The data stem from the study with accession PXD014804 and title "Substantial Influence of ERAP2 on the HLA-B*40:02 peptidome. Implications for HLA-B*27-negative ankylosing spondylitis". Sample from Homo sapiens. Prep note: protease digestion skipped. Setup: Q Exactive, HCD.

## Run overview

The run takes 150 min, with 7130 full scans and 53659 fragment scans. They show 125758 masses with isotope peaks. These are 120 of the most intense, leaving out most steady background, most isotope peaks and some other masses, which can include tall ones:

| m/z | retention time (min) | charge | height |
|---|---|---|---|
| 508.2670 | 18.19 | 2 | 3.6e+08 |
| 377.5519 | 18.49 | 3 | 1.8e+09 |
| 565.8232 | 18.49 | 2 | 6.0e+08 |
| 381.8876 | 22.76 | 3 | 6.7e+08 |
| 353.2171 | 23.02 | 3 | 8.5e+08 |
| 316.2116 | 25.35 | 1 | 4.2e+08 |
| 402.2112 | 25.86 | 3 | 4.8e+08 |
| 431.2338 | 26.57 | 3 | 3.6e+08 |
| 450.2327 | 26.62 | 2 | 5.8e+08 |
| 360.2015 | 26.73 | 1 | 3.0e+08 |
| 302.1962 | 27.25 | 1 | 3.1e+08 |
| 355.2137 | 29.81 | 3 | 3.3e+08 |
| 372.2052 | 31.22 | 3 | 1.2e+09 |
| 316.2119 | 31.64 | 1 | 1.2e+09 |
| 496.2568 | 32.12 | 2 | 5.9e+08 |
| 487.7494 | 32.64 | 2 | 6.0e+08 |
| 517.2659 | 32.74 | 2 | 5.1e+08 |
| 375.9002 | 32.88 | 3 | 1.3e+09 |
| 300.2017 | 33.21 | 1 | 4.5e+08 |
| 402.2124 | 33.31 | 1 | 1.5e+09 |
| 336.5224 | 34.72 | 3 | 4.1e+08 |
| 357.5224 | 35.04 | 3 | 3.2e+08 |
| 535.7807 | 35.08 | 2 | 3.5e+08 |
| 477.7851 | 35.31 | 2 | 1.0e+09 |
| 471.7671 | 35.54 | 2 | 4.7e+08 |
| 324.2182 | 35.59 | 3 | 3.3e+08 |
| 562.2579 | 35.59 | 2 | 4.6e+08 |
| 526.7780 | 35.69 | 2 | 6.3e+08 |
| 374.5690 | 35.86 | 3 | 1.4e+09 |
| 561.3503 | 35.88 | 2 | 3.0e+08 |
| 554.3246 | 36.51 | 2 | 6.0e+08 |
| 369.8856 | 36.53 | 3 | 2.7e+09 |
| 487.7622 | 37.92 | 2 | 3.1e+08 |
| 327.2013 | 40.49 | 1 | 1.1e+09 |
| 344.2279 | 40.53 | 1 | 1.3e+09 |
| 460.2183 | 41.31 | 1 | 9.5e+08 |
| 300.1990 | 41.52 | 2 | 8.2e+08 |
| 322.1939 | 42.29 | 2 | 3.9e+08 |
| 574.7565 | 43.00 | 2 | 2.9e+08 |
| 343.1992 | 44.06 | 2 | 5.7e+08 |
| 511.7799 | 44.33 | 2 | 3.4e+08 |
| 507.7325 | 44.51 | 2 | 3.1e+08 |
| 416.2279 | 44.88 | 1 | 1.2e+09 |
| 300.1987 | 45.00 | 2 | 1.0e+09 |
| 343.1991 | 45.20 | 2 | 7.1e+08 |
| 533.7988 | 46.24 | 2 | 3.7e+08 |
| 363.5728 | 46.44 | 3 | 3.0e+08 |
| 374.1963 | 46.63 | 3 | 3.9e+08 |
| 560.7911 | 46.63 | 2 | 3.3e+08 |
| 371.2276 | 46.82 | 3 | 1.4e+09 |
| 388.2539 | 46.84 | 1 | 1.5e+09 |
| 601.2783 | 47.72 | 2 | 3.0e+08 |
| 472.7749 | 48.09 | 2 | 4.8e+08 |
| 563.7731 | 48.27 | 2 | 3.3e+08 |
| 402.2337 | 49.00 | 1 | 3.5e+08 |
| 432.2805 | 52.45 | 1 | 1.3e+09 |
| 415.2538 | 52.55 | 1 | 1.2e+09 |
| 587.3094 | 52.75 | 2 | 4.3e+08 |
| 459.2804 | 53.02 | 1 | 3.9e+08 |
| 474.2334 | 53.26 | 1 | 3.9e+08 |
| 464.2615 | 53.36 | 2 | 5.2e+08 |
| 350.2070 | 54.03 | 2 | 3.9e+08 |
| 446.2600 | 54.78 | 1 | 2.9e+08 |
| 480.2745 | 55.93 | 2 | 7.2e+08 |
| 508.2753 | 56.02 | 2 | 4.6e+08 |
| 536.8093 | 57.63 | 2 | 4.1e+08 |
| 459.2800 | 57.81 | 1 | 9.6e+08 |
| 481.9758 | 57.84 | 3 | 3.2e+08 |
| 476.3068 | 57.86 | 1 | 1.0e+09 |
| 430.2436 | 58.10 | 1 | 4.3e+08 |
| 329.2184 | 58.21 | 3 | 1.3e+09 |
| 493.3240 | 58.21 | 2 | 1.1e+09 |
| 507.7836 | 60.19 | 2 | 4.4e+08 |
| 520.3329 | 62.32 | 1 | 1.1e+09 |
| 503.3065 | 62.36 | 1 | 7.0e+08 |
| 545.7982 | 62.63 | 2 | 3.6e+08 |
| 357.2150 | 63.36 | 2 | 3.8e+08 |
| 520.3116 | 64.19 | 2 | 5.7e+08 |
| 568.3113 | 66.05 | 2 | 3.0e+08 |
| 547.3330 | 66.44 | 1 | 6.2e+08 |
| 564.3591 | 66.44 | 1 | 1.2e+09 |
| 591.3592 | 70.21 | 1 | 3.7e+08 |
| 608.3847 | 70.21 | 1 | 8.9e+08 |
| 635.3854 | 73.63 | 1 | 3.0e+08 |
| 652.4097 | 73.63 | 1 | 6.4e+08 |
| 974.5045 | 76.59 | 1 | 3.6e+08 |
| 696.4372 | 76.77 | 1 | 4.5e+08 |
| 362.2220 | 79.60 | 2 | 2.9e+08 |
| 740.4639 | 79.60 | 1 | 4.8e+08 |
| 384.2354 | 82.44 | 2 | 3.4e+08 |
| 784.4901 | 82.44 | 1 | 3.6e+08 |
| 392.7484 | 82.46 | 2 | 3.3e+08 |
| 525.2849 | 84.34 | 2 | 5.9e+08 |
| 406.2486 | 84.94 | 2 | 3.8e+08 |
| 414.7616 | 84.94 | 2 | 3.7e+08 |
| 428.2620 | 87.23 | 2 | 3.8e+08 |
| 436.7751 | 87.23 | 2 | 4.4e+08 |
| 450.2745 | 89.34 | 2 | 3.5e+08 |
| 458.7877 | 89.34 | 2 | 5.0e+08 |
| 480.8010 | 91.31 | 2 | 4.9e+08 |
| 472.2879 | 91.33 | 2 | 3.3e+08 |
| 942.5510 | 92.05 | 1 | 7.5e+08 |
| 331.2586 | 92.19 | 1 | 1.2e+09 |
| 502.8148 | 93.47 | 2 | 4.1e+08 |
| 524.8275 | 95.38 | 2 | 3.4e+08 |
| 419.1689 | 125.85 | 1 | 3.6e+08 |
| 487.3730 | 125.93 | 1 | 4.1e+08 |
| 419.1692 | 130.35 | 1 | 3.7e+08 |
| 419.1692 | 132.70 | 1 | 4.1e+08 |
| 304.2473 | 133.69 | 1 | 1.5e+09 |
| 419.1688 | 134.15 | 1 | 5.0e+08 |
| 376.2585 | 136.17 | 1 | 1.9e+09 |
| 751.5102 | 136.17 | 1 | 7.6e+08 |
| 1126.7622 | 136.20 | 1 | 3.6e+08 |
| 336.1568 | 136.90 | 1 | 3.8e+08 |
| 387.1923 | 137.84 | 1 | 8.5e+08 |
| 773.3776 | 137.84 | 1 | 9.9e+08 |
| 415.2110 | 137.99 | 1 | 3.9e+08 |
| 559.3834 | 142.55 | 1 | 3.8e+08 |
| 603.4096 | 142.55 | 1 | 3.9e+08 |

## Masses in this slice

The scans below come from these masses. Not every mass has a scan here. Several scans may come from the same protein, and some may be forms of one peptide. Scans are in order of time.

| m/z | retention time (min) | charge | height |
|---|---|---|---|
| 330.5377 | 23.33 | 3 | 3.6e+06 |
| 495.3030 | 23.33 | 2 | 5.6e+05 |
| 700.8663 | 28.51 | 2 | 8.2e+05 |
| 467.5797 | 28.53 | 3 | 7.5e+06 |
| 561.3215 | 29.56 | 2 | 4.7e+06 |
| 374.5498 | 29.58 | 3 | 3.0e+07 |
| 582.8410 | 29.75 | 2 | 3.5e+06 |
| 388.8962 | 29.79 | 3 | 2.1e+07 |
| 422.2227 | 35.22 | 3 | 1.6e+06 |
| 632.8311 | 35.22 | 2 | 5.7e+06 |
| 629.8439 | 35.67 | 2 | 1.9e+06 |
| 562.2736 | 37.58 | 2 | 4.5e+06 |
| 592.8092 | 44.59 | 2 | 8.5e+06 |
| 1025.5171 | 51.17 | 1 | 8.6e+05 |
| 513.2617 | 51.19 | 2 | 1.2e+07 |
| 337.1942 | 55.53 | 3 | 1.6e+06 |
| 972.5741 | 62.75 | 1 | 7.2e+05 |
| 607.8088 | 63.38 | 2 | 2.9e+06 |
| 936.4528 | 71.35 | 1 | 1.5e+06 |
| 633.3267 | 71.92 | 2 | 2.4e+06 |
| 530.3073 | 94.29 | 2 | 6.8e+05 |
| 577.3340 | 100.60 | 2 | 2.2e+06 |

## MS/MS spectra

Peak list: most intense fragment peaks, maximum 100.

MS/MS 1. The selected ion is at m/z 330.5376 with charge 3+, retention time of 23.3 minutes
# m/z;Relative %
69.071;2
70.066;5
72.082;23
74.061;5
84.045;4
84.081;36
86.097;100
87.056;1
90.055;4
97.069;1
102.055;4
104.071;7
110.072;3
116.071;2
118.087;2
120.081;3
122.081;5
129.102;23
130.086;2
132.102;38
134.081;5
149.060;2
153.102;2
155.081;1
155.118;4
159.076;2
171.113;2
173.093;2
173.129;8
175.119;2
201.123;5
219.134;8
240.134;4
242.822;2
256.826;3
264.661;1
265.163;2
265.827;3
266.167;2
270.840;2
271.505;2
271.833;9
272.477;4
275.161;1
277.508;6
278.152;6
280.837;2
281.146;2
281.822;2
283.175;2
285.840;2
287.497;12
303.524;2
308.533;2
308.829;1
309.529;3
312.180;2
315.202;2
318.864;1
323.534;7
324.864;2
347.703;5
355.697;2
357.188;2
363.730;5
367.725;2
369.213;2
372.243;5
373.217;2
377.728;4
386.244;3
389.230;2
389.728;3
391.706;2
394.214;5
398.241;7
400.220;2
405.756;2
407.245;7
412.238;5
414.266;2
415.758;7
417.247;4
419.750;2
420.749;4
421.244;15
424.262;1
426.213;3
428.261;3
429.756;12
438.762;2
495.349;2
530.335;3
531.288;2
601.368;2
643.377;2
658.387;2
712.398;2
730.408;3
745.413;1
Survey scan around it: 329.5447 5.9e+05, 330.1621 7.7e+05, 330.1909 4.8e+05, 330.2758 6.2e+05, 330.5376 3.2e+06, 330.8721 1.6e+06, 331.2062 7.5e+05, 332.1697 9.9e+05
Likeliest peptide: KEKGKSISL
Match probability: 0.95
Protein: Fanconi anemia group I protein (FANCI, Q9NVI1)
Fragment assignments: 84.05: Imm-E-18; 84.08: Imm-K-17; 86.10: Imm-L/I; 102.06: Imm-E; 132.10: y1; 201.12: y2-18; 219.13: y2; 240.13: b2-18; 324.86: precursor-17^3; 369.21: b3-17; 377.73: b7-17^2; 386.24: b3; 420.75: b8-18^2; 421.24: b8-17^2; 429.76: b8^2; 658.39: b6

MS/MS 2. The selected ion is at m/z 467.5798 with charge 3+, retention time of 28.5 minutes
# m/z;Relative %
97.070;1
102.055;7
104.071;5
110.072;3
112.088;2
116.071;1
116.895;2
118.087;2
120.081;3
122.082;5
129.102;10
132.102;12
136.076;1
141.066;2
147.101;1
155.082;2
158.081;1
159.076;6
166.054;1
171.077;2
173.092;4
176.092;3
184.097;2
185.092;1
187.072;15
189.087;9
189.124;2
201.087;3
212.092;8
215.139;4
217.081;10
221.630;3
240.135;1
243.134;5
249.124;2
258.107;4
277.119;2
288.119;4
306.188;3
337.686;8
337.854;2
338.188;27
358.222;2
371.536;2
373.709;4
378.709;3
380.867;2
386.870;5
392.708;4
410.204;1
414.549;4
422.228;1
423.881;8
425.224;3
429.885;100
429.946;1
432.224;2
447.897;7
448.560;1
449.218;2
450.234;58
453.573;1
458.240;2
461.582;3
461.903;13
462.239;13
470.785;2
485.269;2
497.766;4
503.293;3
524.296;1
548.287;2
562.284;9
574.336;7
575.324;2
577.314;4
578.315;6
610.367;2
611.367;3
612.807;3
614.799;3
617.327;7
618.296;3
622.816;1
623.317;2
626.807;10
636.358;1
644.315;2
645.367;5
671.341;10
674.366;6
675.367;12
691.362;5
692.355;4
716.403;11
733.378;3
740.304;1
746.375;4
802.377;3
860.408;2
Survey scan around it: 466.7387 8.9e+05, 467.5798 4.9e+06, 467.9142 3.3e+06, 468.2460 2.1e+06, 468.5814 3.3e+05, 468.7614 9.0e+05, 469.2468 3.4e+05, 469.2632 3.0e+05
Likeliest peptide: RERVNEAREEL
Match probability: 0.90
Protein: ADP-ribosylation factor 1 (ARF1, P84077) (or a close relative)
Fragment assignments: 102.06: Imm-E; 112.09: Imm-R-17; 132.10: y1; 221.63: b3^2; 243.13: y2-18; 392.71: b6^2; 425.22: b3-17; 461.90: precursor-17^3; 462.24: precursor-17^3+i; 497.77: b8-17^2; 524.30: b4-17; 562.28: b9-17^2; 617.33: y5; 622.82: y10^2; 626.81: b10-17^2; 746.38: y6; 860.41: y7

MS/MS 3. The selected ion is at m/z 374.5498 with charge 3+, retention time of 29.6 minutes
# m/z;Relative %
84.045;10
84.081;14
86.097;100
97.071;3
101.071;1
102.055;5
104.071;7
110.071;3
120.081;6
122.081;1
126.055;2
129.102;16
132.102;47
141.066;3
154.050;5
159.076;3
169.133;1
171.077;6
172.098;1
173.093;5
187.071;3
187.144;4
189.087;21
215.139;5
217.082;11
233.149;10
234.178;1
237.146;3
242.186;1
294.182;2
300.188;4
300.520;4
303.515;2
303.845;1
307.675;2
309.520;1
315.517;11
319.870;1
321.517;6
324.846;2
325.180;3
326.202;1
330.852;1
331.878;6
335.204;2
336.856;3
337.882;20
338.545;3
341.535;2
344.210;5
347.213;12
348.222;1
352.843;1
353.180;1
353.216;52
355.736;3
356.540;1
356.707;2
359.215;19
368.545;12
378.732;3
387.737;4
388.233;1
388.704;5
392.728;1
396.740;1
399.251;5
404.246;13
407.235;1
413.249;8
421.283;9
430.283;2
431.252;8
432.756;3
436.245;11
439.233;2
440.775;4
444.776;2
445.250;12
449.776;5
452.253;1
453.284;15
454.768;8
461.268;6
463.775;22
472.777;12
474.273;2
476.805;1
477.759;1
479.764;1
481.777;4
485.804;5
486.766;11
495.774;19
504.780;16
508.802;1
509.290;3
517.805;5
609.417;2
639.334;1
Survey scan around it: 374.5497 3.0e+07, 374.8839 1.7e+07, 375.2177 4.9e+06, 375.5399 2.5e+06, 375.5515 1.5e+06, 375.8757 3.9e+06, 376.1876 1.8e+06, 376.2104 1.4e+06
Likeliest peptide: SEKRM(ox)KLTL
Match probability: 0.99
Protein: Poly [ADP-ribose] polymerase 1 (PARP1, P09874)
Fragment assignments: 84.05: Imm-E-18; 84.08: Imm-K-17; 86.10: Imm-L/I; 102.06: Imm-E; 132.10: y1; 173.09: b3^2; 189.09: a2; 215.14: y2-18; 217.08: b2; 233.15: y2; 242.19: int(KL); 353.22: precursor-64^3; 368.55: precursor-18^3; 388.70: b6^2; 421.28: y7-64^2; 436.25: b7-18^2; 445.25: b7^2; 453.28: y7^2; 485.80: y8-64^2; 486.77: b8-18^2; 495.77: b8^2; 508.80: y8-18^2; 509.29: y8-17^2; 517.81: y8^2

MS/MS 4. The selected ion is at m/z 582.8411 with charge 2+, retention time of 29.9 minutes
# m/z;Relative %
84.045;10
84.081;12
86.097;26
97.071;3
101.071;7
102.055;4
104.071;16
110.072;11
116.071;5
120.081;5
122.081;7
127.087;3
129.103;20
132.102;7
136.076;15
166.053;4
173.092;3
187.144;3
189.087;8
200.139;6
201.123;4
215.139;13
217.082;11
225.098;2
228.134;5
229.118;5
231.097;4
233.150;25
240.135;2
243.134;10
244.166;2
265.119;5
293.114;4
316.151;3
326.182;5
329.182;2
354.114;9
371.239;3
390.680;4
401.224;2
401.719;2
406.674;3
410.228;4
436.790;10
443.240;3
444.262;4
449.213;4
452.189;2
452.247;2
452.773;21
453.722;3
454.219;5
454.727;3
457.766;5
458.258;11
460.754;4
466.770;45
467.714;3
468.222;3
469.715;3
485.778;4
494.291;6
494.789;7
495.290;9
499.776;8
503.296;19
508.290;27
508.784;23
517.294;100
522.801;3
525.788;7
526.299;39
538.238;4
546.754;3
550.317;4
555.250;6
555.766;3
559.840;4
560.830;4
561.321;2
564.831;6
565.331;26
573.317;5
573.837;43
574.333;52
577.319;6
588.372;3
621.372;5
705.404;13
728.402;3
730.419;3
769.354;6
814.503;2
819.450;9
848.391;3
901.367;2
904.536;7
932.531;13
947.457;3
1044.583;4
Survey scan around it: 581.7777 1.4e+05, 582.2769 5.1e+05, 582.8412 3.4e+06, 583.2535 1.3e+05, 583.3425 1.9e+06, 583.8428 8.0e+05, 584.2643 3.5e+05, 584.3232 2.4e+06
Likeliest peptide: YERKKNLTL
Match probability: 0.99
Protein: Alpha-1,3/1,6-mannosyltransferase ALG2 (ALG2, Q9H553)
Fragment assignments: 84.05: Imm-E-18; 84.08: Imm-K-17; 86.10: Imm-L/I; 102.06: Imm-E; 132.10: y1; 136.08: Imm-Y; 200.14: int(NL-28); 215.14: y2-18; 228.13: int(NL); 233.15: y2; 265.12: a2; 293.11: b2; 329.18: int(NLT); 371.24: int(KKN); 401.22: b6-18^2; 410.23: b6^2; 436.79: y7^2; 449.21: b3; 457.77: b7-18^2; 458.26: b7-17^2; 466.77: b7^2; 508.29: b8-18^2; 508.78: b8-17^2; 517.29: b8^2; 573.84: precursor-18^2; 574.33: precursor-17^2; 588.37: y5; 705.40: b5; 819.45: b6; 904.54: a7; 932.53: b7

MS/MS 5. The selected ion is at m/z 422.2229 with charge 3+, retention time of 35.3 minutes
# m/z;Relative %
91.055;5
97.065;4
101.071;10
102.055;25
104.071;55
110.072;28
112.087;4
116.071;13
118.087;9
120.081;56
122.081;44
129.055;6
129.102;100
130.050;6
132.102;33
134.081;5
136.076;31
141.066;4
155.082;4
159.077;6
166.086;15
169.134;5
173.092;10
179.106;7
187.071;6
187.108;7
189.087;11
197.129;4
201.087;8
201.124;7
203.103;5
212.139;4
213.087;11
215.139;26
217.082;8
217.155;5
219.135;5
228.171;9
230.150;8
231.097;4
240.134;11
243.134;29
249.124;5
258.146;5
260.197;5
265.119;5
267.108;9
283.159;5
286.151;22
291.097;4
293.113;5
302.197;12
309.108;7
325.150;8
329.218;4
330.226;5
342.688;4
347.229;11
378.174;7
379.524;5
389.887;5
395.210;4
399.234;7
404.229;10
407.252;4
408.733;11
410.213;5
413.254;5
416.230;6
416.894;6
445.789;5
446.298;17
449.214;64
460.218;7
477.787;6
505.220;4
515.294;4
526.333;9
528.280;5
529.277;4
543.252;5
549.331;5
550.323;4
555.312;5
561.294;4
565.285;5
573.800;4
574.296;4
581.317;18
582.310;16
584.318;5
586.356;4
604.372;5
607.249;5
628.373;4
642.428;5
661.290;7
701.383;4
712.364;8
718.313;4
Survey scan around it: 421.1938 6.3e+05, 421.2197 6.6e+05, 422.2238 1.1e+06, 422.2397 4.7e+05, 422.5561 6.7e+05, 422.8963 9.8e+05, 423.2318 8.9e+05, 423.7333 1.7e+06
Likeliest peptide: REYPDGTVKTV
Match probability: 0.99
Protein: Centrosomal P4.1-associated protein (CPAP, Q9HC77)
Fragment assignments: 102.06: Imm-E; 112.09: Imm-R-17; 118.09: y1; 136.08: Imm-Y; 201.12: y2-18; 215.14: y4-17^2; 219.14: y2; 240.13: int(GTV-18); 258.15: int(GTV); 286.15: b2; 329.22: y3-18; 347.23: y3; 408.73: y8^2; 446.30: y4; 449.21: b3; 565.29: b10-18^2; 574.30: b10^2; 586.36: y6-18; 604.37: y6; 661.29: b5; 701.38: y7-18; 718.31: b6

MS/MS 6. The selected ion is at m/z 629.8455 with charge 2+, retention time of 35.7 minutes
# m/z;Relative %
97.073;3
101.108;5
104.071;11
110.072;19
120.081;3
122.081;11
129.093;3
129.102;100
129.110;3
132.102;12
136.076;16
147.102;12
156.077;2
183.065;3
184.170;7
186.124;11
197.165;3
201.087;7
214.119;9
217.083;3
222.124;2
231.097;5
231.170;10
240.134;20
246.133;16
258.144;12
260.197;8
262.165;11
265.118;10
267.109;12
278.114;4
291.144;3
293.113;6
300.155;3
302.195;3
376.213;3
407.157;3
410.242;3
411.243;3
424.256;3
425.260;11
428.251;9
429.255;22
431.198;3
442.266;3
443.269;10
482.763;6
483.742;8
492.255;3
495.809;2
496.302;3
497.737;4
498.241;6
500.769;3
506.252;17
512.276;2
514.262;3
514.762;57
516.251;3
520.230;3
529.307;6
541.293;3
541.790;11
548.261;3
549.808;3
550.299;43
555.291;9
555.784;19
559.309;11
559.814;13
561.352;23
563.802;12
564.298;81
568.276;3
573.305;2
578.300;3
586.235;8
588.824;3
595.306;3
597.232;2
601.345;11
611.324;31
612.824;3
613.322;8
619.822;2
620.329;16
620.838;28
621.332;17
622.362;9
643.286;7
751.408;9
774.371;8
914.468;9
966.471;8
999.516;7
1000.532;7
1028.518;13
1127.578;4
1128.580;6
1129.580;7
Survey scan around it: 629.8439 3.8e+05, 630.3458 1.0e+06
Likeliest peptide: KEKVHEYNVL
Match probability: 0.99
Protein: Alpha-2-macroglobulin receptor-associated protein (LRPAP1, P30533)
Fragment assignments: 101.11: a1; 110.07: Imm-H; 132.10: y1; 136.08: Imm-Y; 231.17: y2; 240.13: b2-18; 258.14: b2; 376.21: b6^2; 407.16: int(EYN); 506.25: b8-17^2; 514.76: b8^2; 555.29: b9-18^2; 555.78: b9-17^2; 564.30: b9^2; 620.84: precursor-18^2; 621.33: precursor-17^2; 622.36: b5; 751.41: b6; 774.37: y6; 914.47: b7; 1028.52: b8; 1127.58: b9

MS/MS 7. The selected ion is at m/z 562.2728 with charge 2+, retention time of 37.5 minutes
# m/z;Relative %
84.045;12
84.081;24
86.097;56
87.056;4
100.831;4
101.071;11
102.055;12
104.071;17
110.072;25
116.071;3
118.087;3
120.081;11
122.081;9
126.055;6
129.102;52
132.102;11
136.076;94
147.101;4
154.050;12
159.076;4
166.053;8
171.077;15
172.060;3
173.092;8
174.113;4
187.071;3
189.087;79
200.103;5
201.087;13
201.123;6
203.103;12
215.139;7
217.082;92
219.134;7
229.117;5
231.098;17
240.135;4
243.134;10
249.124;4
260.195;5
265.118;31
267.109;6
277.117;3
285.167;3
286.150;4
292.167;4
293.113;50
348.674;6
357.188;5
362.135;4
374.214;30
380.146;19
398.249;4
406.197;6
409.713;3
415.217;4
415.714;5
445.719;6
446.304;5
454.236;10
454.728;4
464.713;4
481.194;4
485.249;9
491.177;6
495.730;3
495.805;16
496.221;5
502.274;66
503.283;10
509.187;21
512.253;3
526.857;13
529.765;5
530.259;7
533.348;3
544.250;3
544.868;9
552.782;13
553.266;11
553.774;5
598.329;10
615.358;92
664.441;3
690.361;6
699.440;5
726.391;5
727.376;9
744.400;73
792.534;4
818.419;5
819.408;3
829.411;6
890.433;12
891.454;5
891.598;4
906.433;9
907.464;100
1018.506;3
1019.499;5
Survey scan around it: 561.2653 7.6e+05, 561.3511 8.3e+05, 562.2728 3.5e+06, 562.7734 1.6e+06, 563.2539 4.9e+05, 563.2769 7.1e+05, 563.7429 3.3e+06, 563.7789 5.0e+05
Likeliest peptide: SEYEIQRQA
Match probability: 0.99
Protein: Centromere protein C (CENPC, Q03188)
Fragment assignments: 84.05: Imm-E-18; 86.10: Imm-L/I; 101.07: Imm-Q; 102.06: Imm-E; 136.08: Imm-Y; 189.09: a2; 200.10: y2-18; 201.09: y2-17; 215.14: int(EI-28); 217.08: b2; 243.13: int(EI); 265.12: int(EY-28); 285.17: int(QR); 293.11: int(EY); 357.19: y3-17; 362.14: b3-18; 374.21: y3; 380.15: b3; 398.25: int(IQR); 406.20: int(YEI); 445.72: y7-17^2; 454.24: y7^2; 481.19: a4; 485.25: y4-17; 491.18: b4-18; 502.27: y4; 509.19: b4; 553.27: precursor-18^2; 598.33: y5-17; 615.36: y5; 726.39: y6-18; 727.38: y6-17; 744.40: y6; 890.43: y7-17; 906.43: b7; 907.46: y7

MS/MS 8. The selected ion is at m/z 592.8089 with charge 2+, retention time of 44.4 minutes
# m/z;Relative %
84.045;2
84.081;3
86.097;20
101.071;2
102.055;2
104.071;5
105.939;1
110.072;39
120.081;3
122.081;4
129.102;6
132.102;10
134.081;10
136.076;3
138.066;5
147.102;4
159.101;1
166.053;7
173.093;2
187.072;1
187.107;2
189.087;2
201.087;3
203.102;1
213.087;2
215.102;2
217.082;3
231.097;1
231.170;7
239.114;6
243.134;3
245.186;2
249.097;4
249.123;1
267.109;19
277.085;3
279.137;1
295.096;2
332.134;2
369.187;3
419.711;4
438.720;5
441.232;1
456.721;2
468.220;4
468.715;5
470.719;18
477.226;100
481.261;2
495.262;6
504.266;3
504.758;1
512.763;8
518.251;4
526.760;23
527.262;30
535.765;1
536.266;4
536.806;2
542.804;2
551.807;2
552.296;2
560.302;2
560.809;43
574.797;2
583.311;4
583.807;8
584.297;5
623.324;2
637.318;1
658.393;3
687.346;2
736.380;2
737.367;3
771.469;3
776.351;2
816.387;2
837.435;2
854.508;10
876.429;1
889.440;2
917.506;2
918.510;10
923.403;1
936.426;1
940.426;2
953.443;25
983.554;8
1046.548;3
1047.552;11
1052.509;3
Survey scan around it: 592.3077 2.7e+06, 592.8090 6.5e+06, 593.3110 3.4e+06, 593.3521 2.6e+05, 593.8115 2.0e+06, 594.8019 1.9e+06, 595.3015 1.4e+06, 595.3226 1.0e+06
Likeliest peptide: HEM(ox)IRQEIL
Match probability: 0.99
Protein: Fanconi anemia group I protein (FANCI, Q9NVI1)
Fragment assignments: 84.05: Imm-E-18; 86.10: Imm-L/I; 101.07: Imm-Q; 102.06: Imm-E; 110.07: Imm-H; 132.10: y1; 239.11: a2; 245.19: y2; 249.10: b2-18; 267.11: b2; 470.72: b7^2; 518.25: b8-18^2; 527.26: b8^2; 560.81: precursor-64^2; 583.81: precursor-18^2; 584.30: precursor-17^2; 658.39: y5; 771.47: y6; 854.51: y7-64; 876.43: b7-64; 918.51: y7; 923.40: b7-17; 940.43: b7; 983.55: y8-64; 1047.55: y8
Probable second peptide in the scan: HERSLNTDVL [z=2] - 231.17: y2; 623.32: b5; 737.37: b6; 917.51: y8; 953.44: b8; 1046.55: y9; 1052.51: b9

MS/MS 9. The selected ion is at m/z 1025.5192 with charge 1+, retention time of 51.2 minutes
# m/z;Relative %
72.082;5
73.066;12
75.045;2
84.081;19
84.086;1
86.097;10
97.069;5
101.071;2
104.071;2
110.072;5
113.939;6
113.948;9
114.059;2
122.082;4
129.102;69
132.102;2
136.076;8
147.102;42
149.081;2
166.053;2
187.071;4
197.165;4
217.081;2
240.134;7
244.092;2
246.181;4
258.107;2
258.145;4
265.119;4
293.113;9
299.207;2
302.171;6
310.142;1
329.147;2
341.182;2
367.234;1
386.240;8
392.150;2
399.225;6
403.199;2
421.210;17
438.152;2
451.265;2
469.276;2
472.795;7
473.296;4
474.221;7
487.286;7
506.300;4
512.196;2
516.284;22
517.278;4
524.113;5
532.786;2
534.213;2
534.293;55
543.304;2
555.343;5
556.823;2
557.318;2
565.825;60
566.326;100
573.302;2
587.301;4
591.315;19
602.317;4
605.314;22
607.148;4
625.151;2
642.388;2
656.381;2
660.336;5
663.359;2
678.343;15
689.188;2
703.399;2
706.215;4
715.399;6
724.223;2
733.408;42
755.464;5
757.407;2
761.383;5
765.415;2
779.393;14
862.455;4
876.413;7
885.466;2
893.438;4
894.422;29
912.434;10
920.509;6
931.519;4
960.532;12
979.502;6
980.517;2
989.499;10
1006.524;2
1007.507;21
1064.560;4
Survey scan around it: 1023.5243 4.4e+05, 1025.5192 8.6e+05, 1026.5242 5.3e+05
Likeliest peptide: YEKLGSTDL
Match probability: 0.99
Protein: Endoplasmic reticulum transmembrane helix translocase (ATP13A1, Q9HD20)
Fragment assignments: 84.08: Imm-K-17; 86.10: Imm-L/I; 132.10: y1; 136.08: Imm-Y; 240.13: int(LGS-18); 258.15: int(LGS); 265.12: a2; 293.11: b2; 299.21: int(KLG); 386.24: int(KLGS); 421.21: b3; 474.22: y5-18; 506.30: a4; 516.28: b4-18; 534.29: b4; 573.30: b5-18; 587.30: y6-18; 591.32: b5; 605.31: y6; 660.34: b6-18; 678.34: b6; 715.40: y7-18; 733.41: y7; 761.38: b7-18; 779.39: b7; 862.46: y8; 876.41: b8-18; 894.42: b8; 1007.51: precursor-18

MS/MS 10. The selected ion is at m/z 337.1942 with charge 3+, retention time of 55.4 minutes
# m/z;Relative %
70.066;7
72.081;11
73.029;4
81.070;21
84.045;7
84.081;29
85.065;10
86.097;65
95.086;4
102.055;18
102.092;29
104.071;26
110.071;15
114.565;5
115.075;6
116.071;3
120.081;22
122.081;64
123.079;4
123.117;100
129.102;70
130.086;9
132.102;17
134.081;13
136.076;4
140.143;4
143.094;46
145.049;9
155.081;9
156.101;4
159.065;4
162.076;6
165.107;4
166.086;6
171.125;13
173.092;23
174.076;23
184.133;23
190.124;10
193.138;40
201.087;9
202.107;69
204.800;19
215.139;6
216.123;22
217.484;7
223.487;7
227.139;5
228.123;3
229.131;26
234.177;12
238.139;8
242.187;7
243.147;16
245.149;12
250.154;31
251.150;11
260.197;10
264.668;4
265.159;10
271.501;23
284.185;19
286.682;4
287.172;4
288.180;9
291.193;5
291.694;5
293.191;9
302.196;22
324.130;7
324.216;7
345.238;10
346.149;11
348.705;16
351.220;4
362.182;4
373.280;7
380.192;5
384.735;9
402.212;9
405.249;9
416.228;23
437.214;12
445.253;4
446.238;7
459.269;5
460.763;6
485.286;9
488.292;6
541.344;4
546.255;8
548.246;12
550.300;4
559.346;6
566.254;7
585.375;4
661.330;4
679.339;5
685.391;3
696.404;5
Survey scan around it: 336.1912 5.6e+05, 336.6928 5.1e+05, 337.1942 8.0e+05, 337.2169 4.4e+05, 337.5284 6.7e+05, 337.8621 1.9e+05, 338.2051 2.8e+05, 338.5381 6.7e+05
Likeliest peptide: AELHADLKI
Match probability: 0.90
Protein: Alpha-2-macroglobulin receptor-associated protein (LRPAP1, P30533)
Fragment assignments: 84.05: Imm-E-18; 84.08: Imm-K-17; 86.10: Imm-L/I; 102.06: Imm-E; 110.07: Imm-H; 132.10: y1; 173.09: a2; 201.09: b2; 242.19: y2-18; 260.20: y2; 348.71: y6^2; 373.28: y3; 405.25: y7^2; 460.76: y8-18^2; 559.35: y5; 696.40: y6

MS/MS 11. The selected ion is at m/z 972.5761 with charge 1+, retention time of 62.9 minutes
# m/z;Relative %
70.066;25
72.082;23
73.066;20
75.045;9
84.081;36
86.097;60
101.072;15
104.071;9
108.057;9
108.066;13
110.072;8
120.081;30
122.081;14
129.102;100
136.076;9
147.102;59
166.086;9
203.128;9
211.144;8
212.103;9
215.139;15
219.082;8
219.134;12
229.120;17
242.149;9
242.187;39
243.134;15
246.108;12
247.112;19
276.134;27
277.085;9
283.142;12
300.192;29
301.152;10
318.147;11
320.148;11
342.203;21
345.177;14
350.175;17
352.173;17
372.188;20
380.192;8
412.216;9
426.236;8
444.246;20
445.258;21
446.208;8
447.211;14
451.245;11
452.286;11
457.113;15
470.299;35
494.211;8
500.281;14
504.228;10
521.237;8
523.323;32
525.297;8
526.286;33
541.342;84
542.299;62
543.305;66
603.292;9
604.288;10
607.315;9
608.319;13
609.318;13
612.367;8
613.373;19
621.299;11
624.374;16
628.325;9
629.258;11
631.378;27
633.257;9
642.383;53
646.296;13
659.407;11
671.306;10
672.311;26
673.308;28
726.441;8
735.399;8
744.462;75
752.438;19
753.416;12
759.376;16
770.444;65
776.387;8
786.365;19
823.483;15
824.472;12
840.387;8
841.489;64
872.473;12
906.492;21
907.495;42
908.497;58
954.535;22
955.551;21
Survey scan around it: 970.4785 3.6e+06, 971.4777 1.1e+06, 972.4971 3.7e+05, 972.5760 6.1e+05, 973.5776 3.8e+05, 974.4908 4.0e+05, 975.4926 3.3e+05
Likeliest peptide: LDLKATQAL
Match probability: 0.99
Protein: Eukaryotic initiation factor 4A-I (EIF4A1, P60842)
Fragment assignments: 84.08: Imm-K-17; 86.10: Imm-L/I; 101.07: Imm-Q; 229.12: b2; 283.14: int(ATQ-18); 301.15: int(ATQ); 342.20: b3; 372.19: int(ATQA); 452.29: b4-18; 470.30: b4; 523.32: b5-18; 541.34: b5; 613.37: y6-18; 624.37: b6-18; 631.38: y6; 642.38: b6; 726.44: y7-18; 744.46: y7; 752.44: b7-18; 753.42: b7-17; 770.44: b7; 823.48: b8-18; 841.49: b8; 955.55: precursor-17

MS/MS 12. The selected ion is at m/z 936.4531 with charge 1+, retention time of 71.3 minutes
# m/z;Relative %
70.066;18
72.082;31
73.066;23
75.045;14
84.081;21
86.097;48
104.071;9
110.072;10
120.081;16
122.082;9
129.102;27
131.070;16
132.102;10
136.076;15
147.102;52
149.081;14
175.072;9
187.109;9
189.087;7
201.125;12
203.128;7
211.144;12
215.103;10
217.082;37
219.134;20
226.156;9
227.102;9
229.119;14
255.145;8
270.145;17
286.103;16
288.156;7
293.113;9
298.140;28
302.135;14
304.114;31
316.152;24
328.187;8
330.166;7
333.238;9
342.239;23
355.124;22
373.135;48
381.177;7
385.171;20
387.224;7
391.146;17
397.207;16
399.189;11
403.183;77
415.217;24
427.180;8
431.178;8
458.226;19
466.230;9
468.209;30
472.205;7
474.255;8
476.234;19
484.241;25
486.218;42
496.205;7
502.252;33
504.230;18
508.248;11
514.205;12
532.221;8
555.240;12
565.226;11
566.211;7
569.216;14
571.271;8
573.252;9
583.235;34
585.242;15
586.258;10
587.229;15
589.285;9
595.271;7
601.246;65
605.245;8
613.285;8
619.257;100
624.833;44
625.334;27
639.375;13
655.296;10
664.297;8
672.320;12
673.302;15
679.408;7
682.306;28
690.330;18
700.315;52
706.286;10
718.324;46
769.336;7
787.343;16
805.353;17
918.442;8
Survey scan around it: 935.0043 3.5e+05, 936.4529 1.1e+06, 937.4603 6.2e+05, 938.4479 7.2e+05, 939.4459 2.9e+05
Likeliest peptide: SESSLDVSL
Match probability: 0.99
Protein: Centrosomal P4.1-associated protein (CPAP, Q9HC77)
Fragment assignments: 72.08: Imm-V; 86.10: Imm-L/I; 132.10: y1; 189.09: a2; 201.13: y2-18; 217.08: b2; 219.13: y2; 270.15: int(SSL-18); 288.16: int(SSL); 298.14: int(SLD-18); 302.14: int(DVS); 304.11: b3; 316.15: int(SLD); 328.19: int(LDV); 373.14: b4-18; 391.15: b4; 403.18: int(SSLD); 415.22: y4-18; 476.23: a5; 486.22: b5-18; 504.23: b5; 601.25: b6-18; 619.26: b6; 690.33: a7; 700.32: b7-18; 718.32: b7; 787.34: b8-18; 805.35: b8; 918.44: precursor-18

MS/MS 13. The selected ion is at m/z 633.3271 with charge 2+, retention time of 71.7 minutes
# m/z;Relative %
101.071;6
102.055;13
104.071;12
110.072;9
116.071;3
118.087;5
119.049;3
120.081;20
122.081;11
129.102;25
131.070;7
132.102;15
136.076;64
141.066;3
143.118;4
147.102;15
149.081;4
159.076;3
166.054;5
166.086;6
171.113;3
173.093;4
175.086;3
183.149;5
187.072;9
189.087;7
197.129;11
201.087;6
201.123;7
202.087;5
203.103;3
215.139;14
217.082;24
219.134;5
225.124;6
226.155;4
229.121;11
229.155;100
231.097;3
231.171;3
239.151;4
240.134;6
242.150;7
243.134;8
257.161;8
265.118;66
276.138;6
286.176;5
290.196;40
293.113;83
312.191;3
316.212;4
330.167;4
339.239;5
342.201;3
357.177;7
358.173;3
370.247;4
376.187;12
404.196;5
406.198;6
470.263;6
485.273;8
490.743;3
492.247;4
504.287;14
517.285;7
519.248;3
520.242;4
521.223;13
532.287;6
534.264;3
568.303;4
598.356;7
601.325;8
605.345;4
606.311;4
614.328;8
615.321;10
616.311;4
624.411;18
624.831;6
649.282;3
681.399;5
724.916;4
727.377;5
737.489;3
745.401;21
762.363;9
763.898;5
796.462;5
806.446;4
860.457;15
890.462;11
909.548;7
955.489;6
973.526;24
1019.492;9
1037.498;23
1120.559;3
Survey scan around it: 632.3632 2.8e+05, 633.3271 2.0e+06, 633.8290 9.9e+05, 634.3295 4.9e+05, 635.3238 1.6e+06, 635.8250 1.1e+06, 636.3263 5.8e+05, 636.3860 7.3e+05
Likeliest peptide: YEIDLQKM(ox)PL
Match probability: 0.99
Protein: Poly [ADP-ribose] polymerase 1 (PARP1, P09874)
Fragment assignments: 101.07: Imm-Q; 102.06: Imm-E; 132.10: y1; 136.08: Imm-Y; 215.14: int(EI-28); 225.12: int(EI-18); 229.16: y2; 242.15: int(LQ); 243.13: int(EI); 257.16: int(QK); 265.12: a2; 276.14: int(KM(ox)); 293.11: b2; 312.19: y3-64; 342.20: int(IDL); 357.18: int(DLQ); 370.25: int(LQK); 376.19: y3; 404.20: int(QKM(ox)); 406.20: b3; 470.26: int(IDLQ); 485.27: int(DLQK); 504.29: y4; 519.25: b8^2; 521.22: b4; 601.33: precursor-64^2; 615.32: y5-17; 762.36: b6; 796.46: y7-64; 860.46: y7; 890.46: b7; 973.53: y8; 1019.49: b8-18; 1037.50: b8

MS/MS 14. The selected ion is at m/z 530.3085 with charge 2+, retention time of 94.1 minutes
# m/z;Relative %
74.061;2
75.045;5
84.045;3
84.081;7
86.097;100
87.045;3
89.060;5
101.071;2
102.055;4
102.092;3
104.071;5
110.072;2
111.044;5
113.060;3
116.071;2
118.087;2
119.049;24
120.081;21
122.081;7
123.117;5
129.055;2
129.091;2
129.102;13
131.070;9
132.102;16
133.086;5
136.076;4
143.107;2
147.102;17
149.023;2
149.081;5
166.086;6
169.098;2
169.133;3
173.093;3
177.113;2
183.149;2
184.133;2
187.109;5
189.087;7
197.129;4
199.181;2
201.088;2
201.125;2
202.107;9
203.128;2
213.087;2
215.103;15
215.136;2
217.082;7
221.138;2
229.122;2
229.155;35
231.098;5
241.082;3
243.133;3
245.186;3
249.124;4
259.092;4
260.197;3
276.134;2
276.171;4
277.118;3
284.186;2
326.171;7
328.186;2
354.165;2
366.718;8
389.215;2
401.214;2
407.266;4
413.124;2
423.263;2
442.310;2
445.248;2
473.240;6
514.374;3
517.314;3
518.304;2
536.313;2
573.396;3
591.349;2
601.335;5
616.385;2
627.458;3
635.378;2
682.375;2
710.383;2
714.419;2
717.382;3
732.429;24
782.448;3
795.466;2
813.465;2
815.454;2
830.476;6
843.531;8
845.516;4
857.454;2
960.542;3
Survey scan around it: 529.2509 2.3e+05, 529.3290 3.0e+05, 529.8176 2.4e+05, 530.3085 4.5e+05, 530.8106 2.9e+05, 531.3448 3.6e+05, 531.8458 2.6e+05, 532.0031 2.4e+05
Likeliest peptide: VDIPVEFKL
Match probability: 0.99
Protein: Endoplasmic reticulum transmembrane helix translocase (ATP13A1, Q9HD20)
Fragment assignments: 84.05: Imm-E-18; 84.08: Imm-K-17; 86.10: Imm-L/I; 102.06: Imm-E; 120.08: Imm-F; 132.10: y1; 187.11: a2; 215.10: b2; 260.20: y2; 326.17: int(DIP); 328.19: b3; 366.72: y6^2; 407.27: y3; 423.26: y7^2; 473.24: int(PVEF); 518.30: y4-18; 536.31: y4; 601.34: int(PVEFK); 635.38: y5; 714.42: y6-18; 732.43: y6; 845.52: y7; 960.54: y8

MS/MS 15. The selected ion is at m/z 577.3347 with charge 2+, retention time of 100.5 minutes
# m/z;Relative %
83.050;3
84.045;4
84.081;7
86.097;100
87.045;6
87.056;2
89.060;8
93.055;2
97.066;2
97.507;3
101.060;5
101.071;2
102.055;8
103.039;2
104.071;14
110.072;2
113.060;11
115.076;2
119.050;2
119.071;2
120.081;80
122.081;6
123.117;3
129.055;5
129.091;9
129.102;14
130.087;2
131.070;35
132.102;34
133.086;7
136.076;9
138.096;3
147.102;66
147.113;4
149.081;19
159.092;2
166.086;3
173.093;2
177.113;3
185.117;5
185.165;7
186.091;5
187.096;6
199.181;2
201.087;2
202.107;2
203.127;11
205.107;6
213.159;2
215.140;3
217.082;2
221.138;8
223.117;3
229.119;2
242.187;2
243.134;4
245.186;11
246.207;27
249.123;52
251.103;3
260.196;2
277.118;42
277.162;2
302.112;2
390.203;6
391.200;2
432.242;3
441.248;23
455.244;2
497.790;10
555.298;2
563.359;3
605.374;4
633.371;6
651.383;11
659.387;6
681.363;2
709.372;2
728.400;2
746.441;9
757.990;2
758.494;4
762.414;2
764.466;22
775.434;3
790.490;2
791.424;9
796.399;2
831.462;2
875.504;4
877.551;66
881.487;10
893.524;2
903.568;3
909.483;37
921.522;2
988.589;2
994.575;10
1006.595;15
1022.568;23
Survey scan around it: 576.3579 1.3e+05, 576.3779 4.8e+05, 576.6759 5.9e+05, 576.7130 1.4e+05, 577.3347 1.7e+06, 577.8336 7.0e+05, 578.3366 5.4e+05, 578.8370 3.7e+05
Likeliest peptide: FELLRSYLL
Match probability: 0.99
Protein: Sorting nexin-4 (SNX4, O95219)
Fragment assignments: 84.05: Imm-E-18; 86.10: Imm-L/I; 102.06: Imm-E; 120.08: Imm-F; 132.10: y1; 136.08: Imm-Y; 215.14: int(EL-28); 243.13: int(EL); 245.19: y2; 249.12: a2; 251.10: int(SY); 277.12: b2; 390.20: b3; 455.24: b7^2; 633.37: y5-18; 651.38: y5; 659.39: b5; 764.47: y6; 877.55: y7; 881.49: a7; 909.48: b7; 988.59: y8-18; 994.58: a8; 1006.60: y8; 1022.57: b8

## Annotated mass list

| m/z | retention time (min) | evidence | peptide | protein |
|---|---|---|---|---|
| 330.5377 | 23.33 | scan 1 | KEKGKSISL | FANCI |
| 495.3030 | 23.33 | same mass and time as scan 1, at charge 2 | KEKGKSISL | FANCI |
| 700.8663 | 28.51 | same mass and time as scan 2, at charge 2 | RERVNEAREEL | ARF1 (or a close relative) |
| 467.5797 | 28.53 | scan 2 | RERVNEAREEL | ARF1 (or a close relative) |
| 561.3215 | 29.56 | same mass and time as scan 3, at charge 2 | SEKRM(ox)KLTL | PARP1 |
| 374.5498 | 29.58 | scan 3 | SEKRM(ox)KLTL | PARP1 |
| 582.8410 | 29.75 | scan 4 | YERKKNLTL | ALG2 |
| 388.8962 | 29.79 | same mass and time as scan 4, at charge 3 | YERKKNLTL | ALG2 |
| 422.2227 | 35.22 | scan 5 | REYPDGTVKTV | CPAP |
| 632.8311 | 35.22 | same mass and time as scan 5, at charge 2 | REYPDGTVKTV | CPAP |
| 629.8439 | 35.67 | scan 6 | KEKVHEYNVL | LRPAP1 |
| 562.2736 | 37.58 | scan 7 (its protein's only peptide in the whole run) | SEYEIQRQA | CENPC (rests on one peptide) |
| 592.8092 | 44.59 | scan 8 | HEM(ox)IRQEIL | FANCI |
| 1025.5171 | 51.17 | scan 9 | YEKLGSTDL | ATP13A1 |
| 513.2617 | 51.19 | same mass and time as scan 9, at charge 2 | YEKLGSTDL | ATP13A1 |
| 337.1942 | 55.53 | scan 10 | AELHADLKI | LRPAP1 |
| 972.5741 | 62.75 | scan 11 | LDLKATQAL | EIF4A1 |
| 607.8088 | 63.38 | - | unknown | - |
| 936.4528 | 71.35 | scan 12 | SESSLDVSL | CPAP |
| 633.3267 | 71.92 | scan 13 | YEIDLQKM(ox)PL | PARP1 |
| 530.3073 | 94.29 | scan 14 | VDIPVEFKL | ATP13A1 |
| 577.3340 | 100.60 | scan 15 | FELLRSYLL | SNX4 |

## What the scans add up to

- Scans 1 and 8: 2 peptides of Fanconi anemia group I protein (FANCI, Q9NVI1). These scans cover residues 433-441 and 898-906 of its 1328 residues.
- Scans 3 and 13: 2 peptides of Poly [ADP-ribose] polymerase 1 (PARP1, P09874). These scans cover residues 519-527 and 689-698 of its 1014 residues.
- Scans 5 and 12: 2 peptides of Centrosomal P4.1-associated protein (CPAP, Q9HC77). These scans cover residues 549-557 and 1298-1308 of its 1338 residues.
- Scans 6 and 10: 2 peptides of Alpha-2-macroglobulin receptor-associated protein (LRPAP1, P30533). These scans cover residues 77-85 and 180-189 of its 357 residues.
- Scans 9 and 14: 2 peptides of Endoplasmic reticulum transmembrane helix translocase (ATP13A1, Q9HD20). These scans cover residues 639-647 and 1163-1171 of its 1204 residues.